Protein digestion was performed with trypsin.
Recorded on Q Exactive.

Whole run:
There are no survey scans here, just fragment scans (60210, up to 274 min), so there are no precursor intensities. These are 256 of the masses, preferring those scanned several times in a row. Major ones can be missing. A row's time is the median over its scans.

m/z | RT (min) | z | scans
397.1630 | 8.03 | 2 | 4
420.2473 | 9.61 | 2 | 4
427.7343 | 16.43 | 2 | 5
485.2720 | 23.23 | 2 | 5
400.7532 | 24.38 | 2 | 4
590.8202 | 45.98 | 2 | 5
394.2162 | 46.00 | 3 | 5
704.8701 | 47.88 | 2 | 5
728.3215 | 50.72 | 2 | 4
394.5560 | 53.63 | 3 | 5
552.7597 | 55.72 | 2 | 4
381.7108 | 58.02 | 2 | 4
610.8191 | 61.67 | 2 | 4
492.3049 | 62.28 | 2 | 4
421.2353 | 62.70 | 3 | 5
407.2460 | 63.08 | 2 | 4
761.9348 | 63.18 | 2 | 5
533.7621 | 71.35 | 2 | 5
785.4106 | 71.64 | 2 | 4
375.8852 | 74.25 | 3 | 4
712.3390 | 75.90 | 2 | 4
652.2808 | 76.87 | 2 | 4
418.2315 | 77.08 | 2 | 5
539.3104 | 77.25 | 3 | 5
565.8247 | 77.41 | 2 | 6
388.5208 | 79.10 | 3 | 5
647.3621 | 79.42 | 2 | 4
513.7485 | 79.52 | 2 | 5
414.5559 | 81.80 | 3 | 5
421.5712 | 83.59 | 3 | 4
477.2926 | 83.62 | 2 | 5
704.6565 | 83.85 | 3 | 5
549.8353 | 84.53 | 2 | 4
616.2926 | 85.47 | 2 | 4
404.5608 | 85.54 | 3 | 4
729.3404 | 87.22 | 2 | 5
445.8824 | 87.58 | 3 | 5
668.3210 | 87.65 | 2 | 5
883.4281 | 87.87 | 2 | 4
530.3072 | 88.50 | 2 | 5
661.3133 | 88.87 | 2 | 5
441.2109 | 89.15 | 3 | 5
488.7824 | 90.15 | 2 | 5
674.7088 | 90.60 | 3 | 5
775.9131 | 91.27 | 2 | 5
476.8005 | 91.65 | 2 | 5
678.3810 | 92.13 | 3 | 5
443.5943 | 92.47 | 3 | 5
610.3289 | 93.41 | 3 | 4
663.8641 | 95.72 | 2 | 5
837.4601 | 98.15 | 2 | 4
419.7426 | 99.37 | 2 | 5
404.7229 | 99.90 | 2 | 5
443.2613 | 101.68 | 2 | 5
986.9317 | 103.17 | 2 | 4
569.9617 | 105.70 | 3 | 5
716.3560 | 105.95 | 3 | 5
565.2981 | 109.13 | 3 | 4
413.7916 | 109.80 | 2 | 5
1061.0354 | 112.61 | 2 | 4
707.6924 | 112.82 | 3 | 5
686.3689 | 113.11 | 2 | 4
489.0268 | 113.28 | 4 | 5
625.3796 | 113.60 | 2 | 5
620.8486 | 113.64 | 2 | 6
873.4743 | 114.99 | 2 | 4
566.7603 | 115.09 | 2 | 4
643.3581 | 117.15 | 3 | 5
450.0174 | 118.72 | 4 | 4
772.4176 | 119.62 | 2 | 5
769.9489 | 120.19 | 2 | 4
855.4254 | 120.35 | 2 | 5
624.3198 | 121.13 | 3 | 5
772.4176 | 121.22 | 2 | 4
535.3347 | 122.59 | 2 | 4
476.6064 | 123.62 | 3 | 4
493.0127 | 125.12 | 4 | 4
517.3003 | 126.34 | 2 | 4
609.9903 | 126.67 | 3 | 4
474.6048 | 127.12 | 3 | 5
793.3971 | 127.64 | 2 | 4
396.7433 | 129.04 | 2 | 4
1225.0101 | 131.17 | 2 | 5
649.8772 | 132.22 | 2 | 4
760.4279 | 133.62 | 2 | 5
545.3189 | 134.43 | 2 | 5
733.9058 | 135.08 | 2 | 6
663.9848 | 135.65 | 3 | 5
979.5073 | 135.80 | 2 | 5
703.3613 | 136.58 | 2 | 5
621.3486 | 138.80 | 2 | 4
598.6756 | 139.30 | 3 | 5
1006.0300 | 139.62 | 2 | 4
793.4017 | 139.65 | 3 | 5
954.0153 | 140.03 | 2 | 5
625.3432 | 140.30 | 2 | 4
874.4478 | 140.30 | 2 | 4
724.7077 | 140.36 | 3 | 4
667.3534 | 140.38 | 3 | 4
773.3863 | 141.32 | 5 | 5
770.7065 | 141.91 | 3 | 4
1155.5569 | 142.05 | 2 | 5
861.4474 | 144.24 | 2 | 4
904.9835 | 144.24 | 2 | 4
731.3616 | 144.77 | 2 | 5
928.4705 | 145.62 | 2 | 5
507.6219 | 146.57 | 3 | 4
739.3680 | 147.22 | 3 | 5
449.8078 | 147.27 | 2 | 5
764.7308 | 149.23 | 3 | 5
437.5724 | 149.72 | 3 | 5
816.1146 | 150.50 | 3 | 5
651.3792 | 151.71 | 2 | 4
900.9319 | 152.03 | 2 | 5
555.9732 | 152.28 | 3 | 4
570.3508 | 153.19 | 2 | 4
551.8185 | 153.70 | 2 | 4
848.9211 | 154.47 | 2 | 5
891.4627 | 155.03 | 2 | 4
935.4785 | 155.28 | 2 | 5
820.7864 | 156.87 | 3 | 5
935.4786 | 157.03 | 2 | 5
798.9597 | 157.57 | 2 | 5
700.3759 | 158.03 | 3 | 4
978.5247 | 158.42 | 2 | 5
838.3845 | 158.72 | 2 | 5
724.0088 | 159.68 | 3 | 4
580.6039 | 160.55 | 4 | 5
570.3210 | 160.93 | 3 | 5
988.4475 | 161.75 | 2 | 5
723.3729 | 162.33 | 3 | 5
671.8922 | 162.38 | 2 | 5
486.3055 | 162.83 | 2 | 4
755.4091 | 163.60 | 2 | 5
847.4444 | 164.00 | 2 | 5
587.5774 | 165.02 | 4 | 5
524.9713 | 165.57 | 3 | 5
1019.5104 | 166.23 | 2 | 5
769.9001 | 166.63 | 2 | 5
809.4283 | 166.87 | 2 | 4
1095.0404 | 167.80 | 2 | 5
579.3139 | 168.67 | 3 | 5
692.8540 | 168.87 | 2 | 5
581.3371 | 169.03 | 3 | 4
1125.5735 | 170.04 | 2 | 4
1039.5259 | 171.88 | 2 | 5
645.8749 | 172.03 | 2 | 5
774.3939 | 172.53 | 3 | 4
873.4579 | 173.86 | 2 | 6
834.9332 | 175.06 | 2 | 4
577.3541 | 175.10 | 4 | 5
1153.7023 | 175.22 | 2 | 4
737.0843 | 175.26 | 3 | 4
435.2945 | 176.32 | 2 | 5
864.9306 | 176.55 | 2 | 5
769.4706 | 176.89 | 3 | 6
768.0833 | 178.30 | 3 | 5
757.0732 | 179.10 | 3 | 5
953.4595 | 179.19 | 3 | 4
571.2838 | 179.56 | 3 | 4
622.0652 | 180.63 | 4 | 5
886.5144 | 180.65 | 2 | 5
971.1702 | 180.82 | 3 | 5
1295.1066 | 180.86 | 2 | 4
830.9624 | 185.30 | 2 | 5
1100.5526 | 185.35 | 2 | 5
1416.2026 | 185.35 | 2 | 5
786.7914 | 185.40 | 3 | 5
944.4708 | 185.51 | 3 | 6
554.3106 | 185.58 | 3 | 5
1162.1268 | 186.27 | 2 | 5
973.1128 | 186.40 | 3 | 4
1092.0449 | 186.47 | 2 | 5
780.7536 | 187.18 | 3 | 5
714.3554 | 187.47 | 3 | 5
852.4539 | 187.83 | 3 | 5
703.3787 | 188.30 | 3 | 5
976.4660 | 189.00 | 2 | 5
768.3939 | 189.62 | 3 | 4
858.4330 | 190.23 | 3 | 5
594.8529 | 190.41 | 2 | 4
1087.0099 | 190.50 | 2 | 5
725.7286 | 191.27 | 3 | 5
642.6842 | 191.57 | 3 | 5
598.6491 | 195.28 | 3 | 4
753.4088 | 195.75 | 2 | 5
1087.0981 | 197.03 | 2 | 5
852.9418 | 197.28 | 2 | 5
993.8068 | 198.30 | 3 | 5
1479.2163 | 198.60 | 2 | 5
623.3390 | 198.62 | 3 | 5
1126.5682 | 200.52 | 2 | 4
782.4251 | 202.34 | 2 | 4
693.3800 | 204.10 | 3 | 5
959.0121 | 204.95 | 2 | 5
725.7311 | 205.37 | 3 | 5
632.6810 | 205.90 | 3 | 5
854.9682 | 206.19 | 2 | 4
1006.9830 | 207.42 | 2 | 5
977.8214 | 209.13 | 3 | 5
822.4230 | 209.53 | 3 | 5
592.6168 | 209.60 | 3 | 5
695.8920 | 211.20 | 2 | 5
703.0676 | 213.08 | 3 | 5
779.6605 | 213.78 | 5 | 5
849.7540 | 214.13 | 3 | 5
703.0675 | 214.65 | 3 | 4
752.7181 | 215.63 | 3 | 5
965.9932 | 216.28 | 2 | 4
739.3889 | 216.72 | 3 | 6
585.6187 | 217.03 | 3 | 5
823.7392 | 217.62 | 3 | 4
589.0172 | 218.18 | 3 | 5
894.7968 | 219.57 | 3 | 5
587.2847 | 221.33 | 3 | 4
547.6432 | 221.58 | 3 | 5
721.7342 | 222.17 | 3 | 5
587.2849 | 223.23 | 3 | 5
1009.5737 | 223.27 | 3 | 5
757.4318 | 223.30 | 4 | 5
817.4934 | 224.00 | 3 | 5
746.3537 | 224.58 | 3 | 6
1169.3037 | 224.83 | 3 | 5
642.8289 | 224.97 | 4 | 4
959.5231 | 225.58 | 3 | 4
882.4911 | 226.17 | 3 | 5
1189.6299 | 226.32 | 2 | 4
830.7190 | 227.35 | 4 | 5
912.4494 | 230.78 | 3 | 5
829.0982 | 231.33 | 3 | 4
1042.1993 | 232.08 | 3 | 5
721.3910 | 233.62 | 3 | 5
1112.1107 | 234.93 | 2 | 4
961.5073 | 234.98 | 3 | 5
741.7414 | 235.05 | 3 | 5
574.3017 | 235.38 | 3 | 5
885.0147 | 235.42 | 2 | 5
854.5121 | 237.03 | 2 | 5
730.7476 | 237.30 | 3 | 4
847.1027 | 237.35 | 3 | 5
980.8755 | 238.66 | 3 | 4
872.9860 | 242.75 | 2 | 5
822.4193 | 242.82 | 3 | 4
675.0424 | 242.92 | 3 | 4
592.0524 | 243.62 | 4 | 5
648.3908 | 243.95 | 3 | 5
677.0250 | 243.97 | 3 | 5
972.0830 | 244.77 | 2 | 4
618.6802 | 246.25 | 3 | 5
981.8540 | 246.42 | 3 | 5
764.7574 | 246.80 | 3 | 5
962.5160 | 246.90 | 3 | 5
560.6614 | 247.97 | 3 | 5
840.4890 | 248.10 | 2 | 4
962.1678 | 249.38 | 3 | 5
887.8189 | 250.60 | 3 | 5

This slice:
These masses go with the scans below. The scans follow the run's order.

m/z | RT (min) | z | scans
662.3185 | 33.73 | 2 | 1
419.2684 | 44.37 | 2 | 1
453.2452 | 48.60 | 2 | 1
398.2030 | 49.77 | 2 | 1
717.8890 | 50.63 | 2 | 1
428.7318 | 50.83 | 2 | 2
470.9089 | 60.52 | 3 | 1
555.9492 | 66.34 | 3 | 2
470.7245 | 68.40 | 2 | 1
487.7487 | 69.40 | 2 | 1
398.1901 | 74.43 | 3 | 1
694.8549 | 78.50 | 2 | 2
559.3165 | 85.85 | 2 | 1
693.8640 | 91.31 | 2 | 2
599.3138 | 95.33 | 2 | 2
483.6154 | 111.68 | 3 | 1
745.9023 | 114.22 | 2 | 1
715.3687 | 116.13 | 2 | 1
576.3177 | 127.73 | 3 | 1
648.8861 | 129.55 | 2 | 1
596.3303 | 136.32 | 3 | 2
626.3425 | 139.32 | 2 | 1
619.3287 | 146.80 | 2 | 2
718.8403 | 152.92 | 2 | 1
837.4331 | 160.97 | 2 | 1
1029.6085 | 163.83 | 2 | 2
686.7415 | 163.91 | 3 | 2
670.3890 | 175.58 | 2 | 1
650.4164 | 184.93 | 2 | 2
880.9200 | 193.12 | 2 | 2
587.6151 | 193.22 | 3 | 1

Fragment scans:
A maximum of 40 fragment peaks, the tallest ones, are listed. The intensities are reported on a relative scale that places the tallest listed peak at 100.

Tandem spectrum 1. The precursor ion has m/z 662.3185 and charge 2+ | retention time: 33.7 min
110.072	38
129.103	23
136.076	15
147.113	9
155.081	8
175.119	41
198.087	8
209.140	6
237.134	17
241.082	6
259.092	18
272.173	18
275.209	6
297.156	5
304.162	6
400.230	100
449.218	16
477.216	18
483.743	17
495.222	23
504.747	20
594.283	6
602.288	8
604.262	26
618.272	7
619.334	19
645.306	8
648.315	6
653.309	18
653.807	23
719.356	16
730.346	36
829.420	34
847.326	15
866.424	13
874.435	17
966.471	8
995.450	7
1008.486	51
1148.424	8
Suggested sequence: EEVHVQSDPAGR
Confidence: 99%
Identified fragments:
400.230	y4
175.119	y1
110.072	immonium H
730.346	y7
829.420	y8
495.222	b4
653.807	prec-NH3++
653.309	prec-H2O++
259.092	b2
477.216	b4-H2O
483.743	y9++
237.134	internal VH
602.288	y6
966.471	y9
594.283	b5
241.082	b2-H2O
209.140	internal VH-CO

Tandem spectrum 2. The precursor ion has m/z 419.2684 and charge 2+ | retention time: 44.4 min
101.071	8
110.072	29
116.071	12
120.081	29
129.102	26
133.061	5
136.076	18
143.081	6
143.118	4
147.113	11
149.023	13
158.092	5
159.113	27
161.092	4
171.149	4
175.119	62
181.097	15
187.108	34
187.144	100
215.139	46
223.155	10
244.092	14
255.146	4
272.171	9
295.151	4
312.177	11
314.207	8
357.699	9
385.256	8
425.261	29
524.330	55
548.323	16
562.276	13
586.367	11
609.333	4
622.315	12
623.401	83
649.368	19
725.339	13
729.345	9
Suggested sequence: TLVVIHR
Confidence: 90%
Identified fragments:
187.144	a2
623.401	y5
175.119	y1
524.330	y4
215.139	b2
425.261	y3
110.072	immonium H
312.177	y2
314.207	b3
158.092	y1-NH3
295.151	y2-NH3

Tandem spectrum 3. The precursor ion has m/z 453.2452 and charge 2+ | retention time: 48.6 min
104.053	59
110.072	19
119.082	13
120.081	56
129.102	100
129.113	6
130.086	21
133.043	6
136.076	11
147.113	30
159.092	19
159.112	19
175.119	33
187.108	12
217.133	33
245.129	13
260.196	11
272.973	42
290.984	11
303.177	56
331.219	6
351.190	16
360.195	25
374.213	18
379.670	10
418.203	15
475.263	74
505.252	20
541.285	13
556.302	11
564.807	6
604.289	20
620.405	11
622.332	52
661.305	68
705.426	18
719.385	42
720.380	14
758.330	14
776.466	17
Suggested sequence: VSPFTAGAR
Confidence: 99%
Identified fragments:
475.263	y5
303.177	y3
120.081	immonium F
622.332	y6
719.385	y7
175.119	y1
360.195	y7++
159.112	a2
374.213	y4
351.190	y7-H2O++
187.108	b2
129.113	immonium R

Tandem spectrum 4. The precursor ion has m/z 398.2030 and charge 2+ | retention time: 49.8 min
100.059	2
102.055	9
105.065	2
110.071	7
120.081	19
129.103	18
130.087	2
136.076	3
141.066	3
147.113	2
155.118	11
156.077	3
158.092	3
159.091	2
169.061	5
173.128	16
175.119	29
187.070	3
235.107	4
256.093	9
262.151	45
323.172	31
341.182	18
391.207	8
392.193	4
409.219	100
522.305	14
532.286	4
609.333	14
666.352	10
Suggested sequence: EGSIFSR
Confidence: 99%
Identified fragments:
409.219	y3
262.151	y2
175.119	y1
120.081	immonium F
522.305	y4
609.333	y5
666.352	y6
102.055	a1
256.093	b3-H2O
391.207	y3-H2O
169.061	b2-H2O
235.107	internal FS
392.193	y3-NH3
158.092	y1-NH3
187.070	b2

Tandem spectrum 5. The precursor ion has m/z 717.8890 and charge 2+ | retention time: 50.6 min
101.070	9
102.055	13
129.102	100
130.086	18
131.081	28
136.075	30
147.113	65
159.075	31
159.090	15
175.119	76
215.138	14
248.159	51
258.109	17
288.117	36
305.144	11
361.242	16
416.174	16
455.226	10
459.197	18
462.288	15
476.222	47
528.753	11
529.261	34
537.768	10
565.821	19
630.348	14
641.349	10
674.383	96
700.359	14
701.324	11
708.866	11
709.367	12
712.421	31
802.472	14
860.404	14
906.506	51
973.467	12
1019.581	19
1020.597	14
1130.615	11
Suggested sequence: SAEQLGHHLTLTK
Confidence: 99%
Identified fragments:
129.102	y1-H2O
674.383	y12++
147.113	y1
906.506	y8
248.159	y2
288.117	b3
529.261	b5
159.075	b2
712.421	y6
131.081	a2
565.821	y10-NH3++
1019.581	y9
130.086	y1-NH3
258.109	internal EQ
361.242	y3
416.174	b4
462.288	y4
630.348	y11-NH3++
860.404	b8
215.138	internal LT
102.055	immonium E
709.367	prec-NH3++
973.467	b9
528.753	b10-H2O++
708.866	prec-H2O++
1130.615	y10-NH3
537.768	b10++
101.070	immonium Q

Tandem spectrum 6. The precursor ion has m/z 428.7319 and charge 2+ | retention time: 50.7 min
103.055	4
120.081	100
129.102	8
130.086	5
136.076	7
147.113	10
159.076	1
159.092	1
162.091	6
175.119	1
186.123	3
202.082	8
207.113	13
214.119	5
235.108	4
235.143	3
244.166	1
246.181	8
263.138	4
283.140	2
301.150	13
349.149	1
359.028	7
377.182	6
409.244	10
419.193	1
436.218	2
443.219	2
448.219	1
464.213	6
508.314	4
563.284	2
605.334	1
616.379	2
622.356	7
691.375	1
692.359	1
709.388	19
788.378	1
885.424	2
Suggested sequence: YAVNYVK
Confidence: 75%
Competing matches: YANVYVK (15%)
These differ by one swap of neighbours.
Identified fragments (best match):
207.113	a2
409.244	y3
147.113	y1
129.102	y1-H2O
246.181	y2
136.076	immonium Y
622.356	y5
377.182	internal VNY
130.086	y1-NH3
235.108	b2
605.334	y5-NH3
448.219	b4

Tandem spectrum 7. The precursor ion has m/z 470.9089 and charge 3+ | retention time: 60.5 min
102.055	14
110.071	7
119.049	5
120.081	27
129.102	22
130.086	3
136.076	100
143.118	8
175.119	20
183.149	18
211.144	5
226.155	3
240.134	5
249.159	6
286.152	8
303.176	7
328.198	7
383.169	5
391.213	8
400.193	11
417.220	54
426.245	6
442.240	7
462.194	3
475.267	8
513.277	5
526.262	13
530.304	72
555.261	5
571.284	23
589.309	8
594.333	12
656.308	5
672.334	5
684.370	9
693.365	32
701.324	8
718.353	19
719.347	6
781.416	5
Suggested sequence: KQAFNEYLNQR
Confidence: 99%
Identified fragments:
136.076	immonium Y
530.304	y4
417.220	y3
693.365	y5
120.081	b2-H2O++
175.119	y1
718.353	b6
102.055	immonium E
400.193	y3-NH3
475.267	b4
589.309	b5
286.152	y2-NH3
701.324	b6-NH3
328.198	b3
303.176	y2
513.277	y4-NH3
240.134	b2-NH3

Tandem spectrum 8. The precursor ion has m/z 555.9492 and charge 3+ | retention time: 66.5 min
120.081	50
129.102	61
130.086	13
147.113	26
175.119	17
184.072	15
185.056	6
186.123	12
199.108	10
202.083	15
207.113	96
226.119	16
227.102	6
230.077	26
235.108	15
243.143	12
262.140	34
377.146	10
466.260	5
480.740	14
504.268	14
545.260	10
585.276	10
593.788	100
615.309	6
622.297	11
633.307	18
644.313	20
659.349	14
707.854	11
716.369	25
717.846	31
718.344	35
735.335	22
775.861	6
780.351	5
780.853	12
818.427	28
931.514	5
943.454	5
Suggested sequence: no reliable match

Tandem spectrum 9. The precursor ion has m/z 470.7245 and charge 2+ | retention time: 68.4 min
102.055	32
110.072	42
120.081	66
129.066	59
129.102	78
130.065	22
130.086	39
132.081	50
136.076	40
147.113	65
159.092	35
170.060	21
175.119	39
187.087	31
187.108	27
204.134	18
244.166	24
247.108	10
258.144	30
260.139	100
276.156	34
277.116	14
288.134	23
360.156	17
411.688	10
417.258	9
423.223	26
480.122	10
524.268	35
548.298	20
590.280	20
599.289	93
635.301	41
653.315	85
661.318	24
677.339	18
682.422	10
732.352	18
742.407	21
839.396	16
Suggested sequence: TWETFEK
Confidence: 99%
Identified fragments:
260.139	a2
653.315	y5
129.102	y1-H2O
120.081	immonium F
147.113	y1
635.301	y5-H2O
130.086	y1-NH3
159.092	immonium W
524.268	y4
276.156	y2
102.055	immonium E
258.144	y2-H2O
423.223	y3
288.134	b2
839.396	y6
277.116	internal FE
411.688	y6-NH3++

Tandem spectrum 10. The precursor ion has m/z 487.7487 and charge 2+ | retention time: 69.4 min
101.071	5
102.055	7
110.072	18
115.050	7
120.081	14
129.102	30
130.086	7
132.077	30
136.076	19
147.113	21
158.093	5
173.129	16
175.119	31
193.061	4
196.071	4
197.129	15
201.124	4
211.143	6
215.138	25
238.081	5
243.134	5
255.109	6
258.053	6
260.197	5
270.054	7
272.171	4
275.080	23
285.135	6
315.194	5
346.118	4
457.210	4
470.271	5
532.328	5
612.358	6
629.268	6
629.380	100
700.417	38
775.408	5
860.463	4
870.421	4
Suggested sequence: NC(+57.02)APLMLR
Confidence: 50%
Competing matches: NC(+57.02)APIMLR (50%)
I/L variants: identical fragment masses.
Identified fragments (best match):
629.380	y5
700.417	y6
175.119	y1
275.080	b2
612.358	y5-NH3
211.143	internal PL
258.053	b2-NH3
315.194	y5++
532.328	y4
158.093	y1-NH3
346.118	b3

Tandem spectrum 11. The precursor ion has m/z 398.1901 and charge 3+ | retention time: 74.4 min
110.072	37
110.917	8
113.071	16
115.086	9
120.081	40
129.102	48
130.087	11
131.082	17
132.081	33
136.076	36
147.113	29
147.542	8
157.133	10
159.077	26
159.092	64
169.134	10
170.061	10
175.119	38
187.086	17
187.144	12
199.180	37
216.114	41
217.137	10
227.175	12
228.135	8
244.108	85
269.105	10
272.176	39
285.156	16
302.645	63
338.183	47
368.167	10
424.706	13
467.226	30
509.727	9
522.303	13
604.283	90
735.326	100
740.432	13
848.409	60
Suggested sequence: TGWIMHEYR
Confidence: 99%
Identified fragments:
735.326	y5
604.283	y4
244.108	internal GW
159.092	immonium W
302.645	y4++
848.409	y6
338.183	y2
216.114	internal GW-CO
175.119	y1
110.072	immonium H
136.076	immonium Y
467.226	y3
159.077	b2
131.082	a2
424.706	y6++
269.105	internal MH
368.167	y5++
509.727	b8++

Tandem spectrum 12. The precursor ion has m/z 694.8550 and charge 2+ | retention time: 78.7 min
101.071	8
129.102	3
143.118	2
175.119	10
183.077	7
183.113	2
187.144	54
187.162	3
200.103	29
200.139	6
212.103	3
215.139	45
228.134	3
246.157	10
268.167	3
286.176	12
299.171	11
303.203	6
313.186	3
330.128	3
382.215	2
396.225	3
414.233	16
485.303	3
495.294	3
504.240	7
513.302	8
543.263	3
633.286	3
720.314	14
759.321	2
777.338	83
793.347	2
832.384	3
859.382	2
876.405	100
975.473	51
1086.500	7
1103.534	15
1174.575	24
Suggested sequence: TLAQVVGSEEEAR
Confidence: 99%
Identified fragments:
876.405	y8
777.338	y7
187.144	a2
975.473	y9
215.139	b2
200.103	internal AQ
1174.575	y11
414.233	b4
1103.534	y10
720.314	y6
286.176	b3
299.171	internal AQV
246.157	y2
175.119	y1
101.071	immonium Q
513.302	b5
1086.500	y10-NH3
504.240	y4
200.139	internal QV-CO
495.294	b5-H2O
396.225	b4-H2O
330.128	internal EEA
228.134	internal QV
268.167	b3-H2O
313.186	internal LAQ
543.263	y10-H2O++
633.286	y5
859.382	y8-NH3
759.321	y7-H2O

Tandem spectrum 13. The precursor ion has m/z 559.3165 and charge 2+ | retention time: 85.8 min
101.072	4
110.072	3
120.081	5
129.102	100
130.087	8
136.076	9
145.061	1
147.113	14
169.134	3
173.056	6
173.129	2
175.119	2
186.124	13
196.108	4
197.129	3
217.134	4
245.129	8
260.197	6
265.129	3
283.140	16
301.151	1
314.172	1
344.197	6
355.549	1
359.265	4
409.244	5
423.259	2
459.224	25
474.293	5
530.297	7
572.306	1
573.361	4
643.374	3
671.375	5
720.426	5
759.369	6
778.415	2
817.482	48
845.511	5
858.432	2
Suggested sequence: DGKPFVDVLK
Confidence: 99%
Identified fragments:
129.102	y1-H2O
817.482	y7
459.224	internal PFVD
283.140	b3-H2O
147.113	y1
130.087	y1-NH3
173.056	b2
759.369	b7
260.197	y2
344.197	internal PFV
671.375	internal PFVDVL
409.244	y7++
720.426	y6
474.293	y4
120.081	immonium F
573.361	y5
359.265	y3
858.432	b8
301.151	b3
314.172	internal VDV
145.061	a2

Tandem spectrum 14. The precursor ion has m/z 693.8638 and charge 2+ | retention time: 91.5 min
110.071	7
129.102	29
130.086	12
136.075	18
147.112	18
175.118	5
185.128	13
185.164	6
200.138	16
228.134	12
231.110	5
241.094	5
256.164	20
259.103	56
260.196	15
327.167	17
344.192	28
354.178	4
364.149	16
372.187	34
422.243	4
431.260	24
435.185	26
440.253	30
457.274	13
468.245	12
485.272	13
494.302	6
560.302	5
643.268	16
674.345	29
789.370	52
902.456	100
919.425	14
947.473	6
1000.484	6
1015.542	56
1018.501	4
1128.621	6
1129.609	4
Suggested sequence: GSNLLIDNEGNLK
Confidence: 99%
Identified fragments:
902.456	y8
1015.542	y9
259.103	b3
789.370	y7
372.187	b4
674.345	y6
129.102	y1-H2O
344.192	a4
431.260	y4
147.112	y1
200.138	internal NL-CO
260.196	y2
485.272	b5
457.274	a5
468.245	b5-NH3
228.134	internal NL
130.086	y1-NH3
1128.621	y10
241.094	b3-H2O
231.110	a3
560.302	y5
354.178	b4-H2O

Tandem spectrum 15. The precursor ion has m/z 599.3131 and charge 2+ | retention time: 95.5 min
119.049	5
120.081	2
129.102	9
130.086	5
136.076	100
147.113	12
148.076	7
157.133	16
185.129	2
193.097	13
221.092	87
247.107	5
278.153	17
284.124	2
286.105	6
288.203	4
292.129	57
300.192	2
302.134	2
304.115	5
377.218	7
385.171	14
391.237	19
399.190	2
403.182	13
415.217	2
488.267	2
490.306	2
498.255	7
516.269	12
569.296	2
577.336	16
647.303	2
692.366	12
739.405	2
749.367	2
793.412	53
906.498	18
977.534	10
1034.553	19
Suggested sequence: YGAITDSVIMK
Confidence: 99%
Identified fragments:
136.076	immonium Y
221.092	b2
292.129	b3
793.412	y7
1034.553	y10
391.237	y3
906.498	y8
278.153	y2
577.336	y5
157.133	internal AI-CO
193.097	a2
403.182	internal TDSV
147.113	y1
692.366	y6
977.534	y9
129.102	y1-H2O
286.105	internal TDS-H2O
130.086	y1-NH3
304.115	internal TDS
302.134	internal DSV
185.129	internal AI
415.217	internal DSVI
284.124	internal DSV-H2O
490.306	y4
300.192	internal SVI

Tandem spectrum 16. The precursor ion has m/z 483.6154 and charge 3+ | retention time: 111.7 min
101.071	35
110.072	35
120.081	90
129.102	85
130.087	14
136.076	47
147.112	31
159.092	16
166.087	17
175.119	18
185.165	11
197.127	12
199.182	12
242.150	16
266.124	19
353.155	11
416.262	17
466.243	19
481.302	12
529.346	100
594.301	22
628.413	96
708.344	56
Suggested sequence: HQSLQNIVIQLR
Confidence: 99%
Identified fragments:
529.346	y4
628.413	y5
708.344	b6
101.071	immonium Q
110.072	immonium H
594.301	b5
466.243	b4
266.124	b2
175.119	y1
416.262	y3
242.150	internal LQ
353.155	b3

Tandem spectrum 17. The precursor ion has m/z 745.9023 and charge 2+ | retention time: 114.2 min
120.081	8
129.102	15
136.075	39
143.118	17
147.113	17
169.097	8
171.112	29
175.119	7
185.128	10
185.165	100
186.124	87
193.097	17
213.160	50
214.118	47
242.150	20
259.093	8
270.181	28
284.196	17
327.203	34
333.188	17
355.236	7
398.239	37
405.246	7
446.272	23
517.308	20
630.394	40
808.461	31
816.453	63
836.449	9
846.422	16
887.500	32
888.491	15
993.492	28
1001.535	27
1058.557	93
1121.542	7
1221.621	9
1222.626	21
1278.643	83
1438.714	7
Suggested sequence: IVGYGNAADLALTGR
Confidence: 99%
Identified fragments:
185.165	a2
1058.557	y11
1278.643	y13
816.453	y8
213.160	b2
630.394	y6
136.075	immonium Y
887.500	y9
270.181	b3
1001.535	y10
446.272	y4
517.308	y5
333.188	y3
185.128	internal LA
1221.621	y12
175.119	y1

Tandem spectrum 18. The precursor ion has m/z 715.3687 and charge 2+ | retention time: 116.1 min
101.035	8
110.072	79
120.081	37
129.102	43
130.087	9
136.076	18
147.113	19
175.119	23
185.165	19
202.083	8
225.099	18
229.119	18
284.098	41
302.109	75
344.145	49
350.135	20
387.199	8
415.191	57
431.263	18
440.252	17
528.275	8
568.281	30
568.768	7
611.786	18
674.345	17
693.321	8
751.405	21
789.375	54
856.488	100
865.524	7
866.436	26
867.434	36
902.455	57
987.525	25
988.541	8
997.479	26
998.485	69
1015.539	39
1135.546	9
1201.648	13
Against scan 14, this peptide measures about 43.01 Da heavier. Shared peaks include scan 14's y1, y4, y6, y7, y8 and y9. Shifted by that mass: that scan's b3 to 302.109, b4 to 415.191, b5 to 528.275.
Suggested sequence: (+43.01)-GSNLLIDNEGNLK
Confidence: 85%
Identified fragments:
302.109	b3
902.455	y8
415.191	b4
789.375	y7
129.102	y1-H2O
284.098	b3-H2O
1015.539	y9
147.113	y1
431.263	y4
674.345	y6
130.087	y1-NH3
387.199	a4
528.275	b5
101.035	b1

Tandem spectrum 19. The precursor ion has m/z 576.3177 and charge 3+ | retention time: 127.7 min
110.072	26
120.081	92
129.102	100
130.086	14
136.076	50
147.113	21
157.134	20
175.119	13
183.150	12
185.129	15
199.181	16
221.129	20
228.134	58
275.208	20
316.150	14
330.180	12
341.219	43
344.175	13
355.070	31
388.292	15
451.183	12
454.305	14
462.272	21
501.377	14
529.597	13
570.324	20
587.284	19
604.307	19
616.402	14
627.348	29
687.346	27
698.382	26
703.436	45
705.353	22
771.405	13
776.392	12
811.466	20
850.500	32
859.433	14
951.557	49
Suggested sequence: KVDFNTATFSDILKK
Confidence: 99%
Identified fragments:
129.102	y1-H2O
120.081	immonium F
951.557	y8
703.436	y6
850.500	y7
687.346	b6-H2O
705.353	b6
147.113	y1
275.208	y2
604.307	b5
587.284	b5-NH3
388.292	y3
616.402	y5
130.086	y1-NH3
316.150	internal SDI
501.377	y4
859.433	b8-H2O
344.175	b6-H2O++
451.183	internal TFSD
776.392	b7

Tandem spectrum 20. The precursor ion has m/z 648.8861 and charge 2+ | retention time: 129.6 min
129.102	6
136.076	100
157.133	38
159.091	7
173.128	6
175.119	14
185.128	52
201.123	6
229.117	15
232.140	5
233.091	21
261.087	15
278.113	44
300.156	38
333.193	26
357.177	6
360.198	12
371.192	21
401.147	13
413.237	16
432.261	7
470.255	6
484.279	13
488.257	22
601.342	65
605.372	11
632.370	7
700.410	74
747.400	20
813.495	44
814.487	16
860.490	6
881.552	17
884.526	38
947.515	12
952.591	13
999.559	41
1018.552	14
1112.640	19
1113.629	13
Suggested sequence: LALDALVIQQGR
Confidence: 99%
Identified fragments:
700.410	y6
601.342	y5
185.128	b2
813.495	y7
999.559	y9
300.156	internal ALD
157.133	a2
884.526	y8
488.257	y4
371.192	internal ALDA
1112.640	y10
413.237	b4
229.117	internal LD
175.119	y1
484.279	b5
360.198	y3
201.123	internal LD-CO
232.140	y2
Looks chimeric with: YNASIDSLVWK [z=2] - b2 278.113, y2 333.193, y3 432.261, y6 747.400, y7 860.490, y8 947.515, y9 1018.552

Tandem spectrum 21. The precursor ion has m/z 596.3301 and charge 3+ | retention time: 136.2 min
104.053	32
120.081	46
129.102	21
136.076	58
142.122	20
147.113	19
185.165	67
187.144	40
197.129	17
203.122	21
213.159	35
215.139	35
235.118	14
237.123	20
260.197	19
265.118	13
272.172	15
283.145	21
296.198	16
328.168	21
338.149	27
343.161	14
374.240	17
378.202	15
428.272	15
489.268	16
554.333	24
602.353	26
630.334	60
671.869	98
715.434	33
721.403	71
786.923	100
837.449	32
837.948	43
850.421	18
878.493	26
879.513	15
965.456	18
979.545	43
Suggested sequence: LTMVSTE(+14.02)EIVLERPR
Confidence: 10%
Competing matches: LTMVSTEE(+14.02)IVLERPR (10%); LTMVSTEEIVLE(+14.02)RPR (10%)
The fragments leave the site open.
Identified fragments (best match):
786.923	y13++
671.869	y11++
721.403	y12++
837.948	y14++ isotope
187.144	a2
215.139	b2
104.053	immonium M
837.449	y14++
328.168	b3-H2O
197.129	b2-H2O
428.272	y3
272.172	y2

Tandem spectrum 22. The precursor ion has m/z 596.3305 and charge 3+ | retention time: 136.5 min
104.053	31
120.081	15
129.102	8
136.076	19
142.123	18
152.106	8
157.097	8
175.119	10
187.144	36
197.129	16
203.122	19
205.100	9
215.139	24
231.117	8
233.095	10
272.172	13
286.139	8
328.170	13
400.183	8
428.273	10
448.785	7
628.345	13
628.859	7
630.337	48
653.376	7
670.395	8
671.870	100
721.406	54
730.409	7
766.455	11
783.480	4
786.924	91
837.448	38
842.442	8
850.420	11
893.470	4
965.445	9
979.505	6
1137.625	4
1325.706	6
Suggested sequence: LTMVSTEEIVLE(+14.02)RPR
Confidence: 45%
Competing matches: LTMVSTEEIVLER(+14.02)PR (5%); LTMVSTE(+14.02)EIVLERPR (5%); LTMVSTEE(+14.02)IVLERPR (5%)
The fragments leave the site open.
Identified fragments (best match):
671.870	y11++
786.924	y13++
721.406	y12++
837.448	y14++
187.144	a2
104.053	immonium M
215.139	b2
203.122	internal MV-CO
197.129	b2-H2O
328.170	b3-H2O
272.172	y2
766.455	y6-NH3
233.095	internal TM
175.119	y1
428.273	y3
205.100	internal TM-CO
231.117	internal MV
448.785	y7++
1325.706	y11-NH3
1137.625	y9-NH3
783.480	y6

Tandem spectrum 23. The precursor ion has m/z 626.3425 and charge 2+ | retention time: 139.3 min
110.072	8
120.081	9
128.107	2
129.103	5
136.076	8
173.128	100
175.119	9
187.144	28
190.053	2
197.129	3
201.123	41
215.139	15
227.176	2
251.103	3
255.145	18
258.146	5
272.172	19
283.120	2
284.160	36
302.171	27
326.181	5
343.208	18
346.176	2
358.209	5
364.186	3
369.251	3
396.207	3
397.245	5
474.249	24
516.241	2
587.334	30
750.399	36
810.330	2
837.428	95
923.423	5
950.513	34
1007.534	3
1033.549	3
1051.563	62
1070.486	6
Suggested sequence: SITLSYLMAPR
Confidence: 99%
Identified fragments:
173.128	a2
837.428	y7
1051.563	y9
201.123	b2
750.399	y6
284.160	b3-H2O
950.513	y8
587.334	y5
187.144	internal IT-CO
302.171	b3
474.249	y4
272.172	y2
255.145	y2-NH3
343.208	y3
215.139	internal IT
175.119	y1
136.076	immonium Y
397.245	b4-H2O
326.181	y3-NH3
1033.549	y9-H2O
364.186	internal LSY
251.103	internal SY
197.129	internal IT-H2O
346.176	internal LSY-H2O

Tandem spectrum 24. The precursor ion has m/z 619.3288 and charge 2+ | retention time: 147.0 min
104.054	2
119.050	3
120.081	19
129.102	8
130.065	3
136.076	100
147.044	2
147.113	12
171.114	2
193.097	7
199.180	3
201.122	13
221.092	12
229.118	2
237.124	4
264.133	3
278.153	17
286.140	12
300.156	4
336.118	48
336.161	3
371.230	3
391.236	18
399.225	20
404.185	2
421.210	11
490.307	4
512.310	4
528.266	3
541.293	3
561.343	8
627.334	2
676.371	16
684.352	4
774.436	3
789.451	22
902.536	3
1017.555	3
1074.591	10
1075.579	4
Suggested sequence: YGEIVDAVIMK
Confidence: 98%
Identified fragments:
136.076	immonium Y
399.225	internal GEIV
391.236	y3
278.153	y2
676.371	y6
286.140	internal VDA
147.113	y1
221.092	b2
1074.591	y10
129.102	y1-H2O
561.343	y5
193.097	a2
490.307	y4
300.156	internal GEI
1017.555	y9
171.114	internal AV
104.054	immonium M

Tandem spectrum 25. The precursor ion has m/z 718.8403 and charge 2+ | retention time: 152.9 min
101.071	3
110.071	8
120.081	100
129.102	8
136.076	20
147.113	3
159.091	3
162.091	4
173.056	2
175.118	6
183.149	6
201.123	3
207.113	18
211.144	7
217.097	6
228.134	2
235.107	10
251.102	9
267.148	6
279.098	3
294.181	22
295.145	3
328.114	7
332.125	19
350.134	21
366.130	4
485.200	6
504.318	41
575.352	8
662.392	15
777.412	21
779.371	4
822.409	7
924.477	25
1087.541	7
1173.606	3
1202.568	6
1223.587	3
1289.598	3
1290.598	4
Suggested sequence: FSDYFDSAPIFK
Confidence: 99%
Identified fragments:
120.081	immonium F
504.318	y4
924.477	y8
294.181	y2
350.134	b3
777.412	y7
136.076	immonium Y
332.125	b3-H2O
207.113	a2
662.392	y6
235.107	b2
251.102	internal DY-CO
575.352	y5
129.102	y1-H2O
211.144	internal PI
1087.541	y9
217.097	b2-H2O
1202.568	y10
183.149	internal PI-CO
366.130	internal SDY
1290.598	y11 isotope
147.113	y1
1289.598	y11
279.098	internal DY

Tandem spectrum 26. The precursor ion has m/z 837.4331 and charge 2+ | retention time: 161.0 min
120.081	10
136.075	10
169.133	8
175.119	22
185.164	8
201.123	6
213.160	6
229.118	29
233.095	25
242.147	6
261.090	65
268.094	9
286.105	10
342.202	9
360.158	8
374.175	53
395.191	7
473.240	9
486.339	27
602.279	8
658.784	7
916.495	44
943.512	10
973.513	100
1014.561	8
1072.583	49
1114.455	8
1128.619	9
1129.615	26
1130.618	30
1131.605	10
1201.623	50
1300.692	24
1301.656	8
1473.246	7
Suggested sequence: MELVEVGPSMDLVVR
Confidence: 99%
Identified fragments:
973.513	y9
261.090	b2
374.175	b3
1201.623	y11
1072.583	y10
916.495	y8
229.118	internal VE
486.339	y4
233.095	a2
1300.692	y12
175.119	y1
473.240	b4
342.202	internal ELV
360.158	internal MDL
185.164	internal LV-CO
602.279	b5
201.123	internal VE-CO
213.160	internal LV

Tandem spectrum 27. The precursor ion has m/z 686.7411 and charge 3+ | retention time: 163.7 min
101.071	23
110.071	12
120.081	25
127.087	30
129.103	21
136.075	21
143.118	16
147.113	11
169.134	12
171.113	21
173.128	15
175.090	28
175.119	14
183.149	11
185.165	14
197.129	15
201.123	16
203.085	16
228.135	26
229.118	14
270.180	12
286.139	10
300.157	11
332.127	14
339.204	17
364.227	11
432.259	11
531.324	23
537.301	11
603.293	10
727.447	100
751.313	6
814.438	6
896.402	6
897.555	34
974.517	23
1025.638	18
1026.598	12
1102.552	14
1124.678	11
Suggested sequence: GIVQPTPIQVQGLPVVLSGR
Confidence: 90%
Identified fragments:
727.447	y7
897.555	y9
531.324	y5
101.071	immonium Q
171.113	b2
339.204	internal PIQ
143.118	a2
175.119	y1
270.180	b3
1124.678	y11
364.227	y7++
537.301	internal PTPIQ
432.259	y4

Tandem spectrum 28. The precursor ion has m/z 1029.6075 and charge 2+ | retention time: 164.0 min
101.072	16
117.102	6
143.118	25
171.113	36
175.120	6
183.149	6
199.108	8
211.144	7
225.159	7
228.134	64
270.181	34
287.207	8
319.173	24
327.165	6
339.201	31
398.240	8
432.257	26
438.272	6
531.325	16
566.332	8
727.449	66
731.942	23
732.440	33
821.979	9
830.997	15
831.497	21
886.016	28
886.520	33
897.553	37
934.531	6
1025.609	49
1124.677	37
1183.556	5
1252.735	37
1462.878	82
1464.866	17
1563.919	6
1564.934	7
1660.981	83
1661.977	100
Same neutral mass as scan 27, in a different charge state and at about the same time. Shared peaks include scan 27's b2, b3, y1, y4, y5, y7, y9 and y11.
Suggested sequence: GIVQPTPIQVQGLPVVLSGR
Confidence: 99%
Identified fragments:
1661.977	y16 isotope
1660.981	y16
1462.878	y14
727.449	y7
228.134	internal VQ
1025.609	y10
1252.735	y12
1124.677	y11
897.553	y9
171.113	b2
270.181	b3
732.440	y14++ isotope
886.520	y17-H2O++ isotope
339.201	internal PIQ
886.016	y17-H2O++
432.257	y4
143.118	a2
319.173	y3
731.942	y14++
831.497	y16++ isotope
101.072	immonium Q
531.325	y5
830.997	y16++
821.979	y16-H2O++
199.108	internal PT
566.332	internal PIQVQ
398.240	b4
211.144	internal PI
1564.934	y15 isotope
175.120	y1
327.165	internal QPT
438.272	internal IVQP
934.531	b9
183.149	internal PI-CO
1563.919	y15

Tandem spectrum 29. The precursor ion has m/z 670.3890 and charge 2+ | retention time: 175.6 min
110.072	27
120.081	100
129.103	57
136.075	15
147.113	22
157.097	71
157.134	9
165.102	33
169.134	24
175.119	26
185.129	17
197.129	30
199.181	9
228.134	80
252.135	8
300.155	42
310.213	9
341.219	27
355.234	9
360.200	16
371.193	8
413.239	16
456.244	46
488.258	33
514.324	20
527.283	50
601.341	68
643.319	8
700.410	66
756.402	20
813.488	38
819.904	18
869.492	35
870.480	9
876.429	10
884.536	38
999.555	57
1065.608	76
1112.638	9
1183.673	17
Compared with scan 20, the neutral mass is about 43.01 Da heavier. The peaks in common include scan 20's y3, y4, y5, y6, y7, y8, y9 and y10. Shifted by that mass: scan 20's b2 to 228.134, b4 to 456.244, b5 to 527.283.
Suggested sequence: (+43.01)-LALDALVIQQGR
Confidence: 90%
Identified fragments:
228.134	b2
157.097	b1
601.341	y5
700.410	y6
999.555	y9
129.103	a1
527.283	b5
456.244	b4
300.155	internal ALD
884.536	y8
813.488	y7
488.258	y4
341.219	b3
175.119	y1
185.129	internal AL
1183.673	y11
360.200	y3
413.239	internal LDAL
157.134	internal AL-CO
1112.638	y10
371.193	internal ALDA

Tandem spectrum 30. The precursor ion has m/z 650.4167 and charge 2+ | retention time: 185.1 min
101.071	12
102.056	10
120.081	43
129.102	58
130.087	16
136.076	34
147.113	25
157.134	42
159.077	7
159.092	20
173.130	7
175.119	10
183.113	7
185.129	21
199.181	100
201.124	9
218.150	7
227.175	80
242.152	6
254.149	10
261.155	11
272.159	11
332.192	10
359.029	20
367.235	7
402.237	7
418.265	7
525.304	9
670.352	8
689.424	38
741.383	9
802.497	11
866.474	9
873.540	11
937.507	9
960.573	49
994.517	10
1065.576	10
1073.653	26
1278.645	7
Suggested sequence: LLLSALSALSLAK
Confidence: 99%
Identified fragments:
199.181	a2
227.175	b2
129.102	y1-H2O
960.573	y10
157.134	internal AL-CO
689.424	y7
1073.653	y11
147.113	y1
185.129	internal AL
130.087	y1-NH3
873.540	y9
802.497	y8
272.159	internal LSA
254.149	internal LSA-H2O
201.124	y2-NH3
159.077	internal SA
418.265	y4
218.150	y2

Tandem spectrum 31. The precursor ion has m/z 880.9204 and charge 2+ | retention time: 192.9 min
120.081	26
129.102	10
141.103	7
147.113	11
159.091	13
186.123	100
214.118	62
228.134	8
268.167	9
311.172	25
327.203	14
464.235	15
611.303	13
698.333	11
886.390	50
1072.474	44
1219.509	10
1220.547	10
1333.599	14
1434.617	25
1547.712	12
Suggested sequence: NVLTNFWGMSFTTDK
Confidence: 99%
Identified fragments:
186.123	a2
214.118	b2
886.390	y8
1072.474	y9
120.081	immonium F
464.235	y4
327.203	b3
1333.599	y11
159.091	immonium W
611.303	y5
1547.712	y13
698.333	y6
147.113	y1
129.102	y1-H2O

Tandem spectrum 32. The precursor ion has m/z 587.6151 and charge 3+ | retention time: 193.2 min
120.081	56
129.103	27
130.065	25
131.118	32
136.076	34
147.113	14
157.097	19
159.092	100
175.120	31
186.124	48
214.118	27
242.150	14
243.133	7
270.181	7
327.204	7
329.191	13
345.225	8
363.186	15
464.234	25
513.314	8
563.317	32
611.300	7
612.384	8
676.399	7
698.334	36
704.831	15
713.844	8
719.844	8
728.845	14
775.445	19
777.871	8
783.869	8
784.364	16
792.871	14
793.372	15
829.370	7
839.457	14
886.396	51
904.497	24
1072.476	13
The same neutral mass as scan 31, in a different charge state and at about the same time. Shared peaks include scan 31's b2, b3, y1, y4, y5, y6, y8 and y9.
Suggested sequence: NVLTNFWGMSFTTDK
Confidence: 99%
Identified fragments:
159.092	immonium W
120.081	immonium F
886.396	y8
186.124	a2
698.334	y6
129.103	y1-H2O
214.118	b2
464.234	y4
363.186	y3
147.113	y1
1072.476	y9
611.300	y5
327.204	b3
829.370	y7

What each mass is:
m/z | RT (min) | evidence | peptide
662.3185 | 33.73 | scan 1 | EEVHVQSDPAGR
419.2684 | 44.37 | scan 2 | TLVVIHR
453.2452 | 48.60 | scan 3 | VSPFTAGAR
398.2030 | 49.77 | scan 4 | EGSIFSR
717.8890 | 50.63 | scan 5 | SAEQLGHHLTLTK
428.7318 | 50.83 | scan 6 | YAVNYVK (uncertain)
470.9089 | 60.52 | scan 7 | KQAFNEYLNQR
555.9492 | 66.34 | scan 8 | unlabelled
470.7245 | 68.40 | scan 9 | TWETFEK
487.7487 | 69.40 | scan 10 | NC(+57.02)APLMLR (I or L uncertain)
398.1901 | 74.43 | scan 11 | TGWIMHEYR
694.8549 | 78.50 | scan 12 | TLAQVVGSEEEAR
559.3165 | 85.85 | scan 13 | DGKPFVDVLK
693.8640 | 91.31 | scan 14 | GSNLLIDNEGNLK
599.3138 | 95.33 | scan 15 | YGAITDSVIMK
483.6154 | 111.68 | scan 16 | HQSLQNIVIQLR
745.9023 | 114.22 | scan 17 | IVGYGNAADLALTGR
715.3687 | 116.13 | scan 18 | (+43.01)-GSNLLIDNEGNLK
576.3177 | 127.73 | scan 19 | KVDFNTATFSDILKK
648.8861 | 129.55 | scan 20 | LALDALVIQQGR
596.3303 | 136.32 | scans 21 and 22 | LTMVSTEEIVLE(+14.02)RPR (only a guess)
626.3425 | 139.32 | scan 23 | SITLSYLMAPR
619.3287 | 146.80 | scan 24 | YGEIVDAVIMK
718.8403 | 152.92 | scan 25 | FSDYFDSAPIFK
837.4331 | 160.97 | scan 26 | MELVEVGPSMDLVVR
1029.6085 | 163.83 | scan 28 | GIVQPTPIQVQGLPVVLSGR
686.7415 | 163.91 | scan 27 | GIVQPTPIQVQGLPVVLSGR
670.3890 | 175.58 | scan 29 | (+43.01)-LALDALVIQQGR
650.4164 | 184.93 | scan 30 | LLLSALSALSLAK
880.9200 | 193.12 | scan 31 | NVLTNFWGMSFTTDK
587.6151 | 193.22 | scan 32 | NVLTNFWGMSFTTDK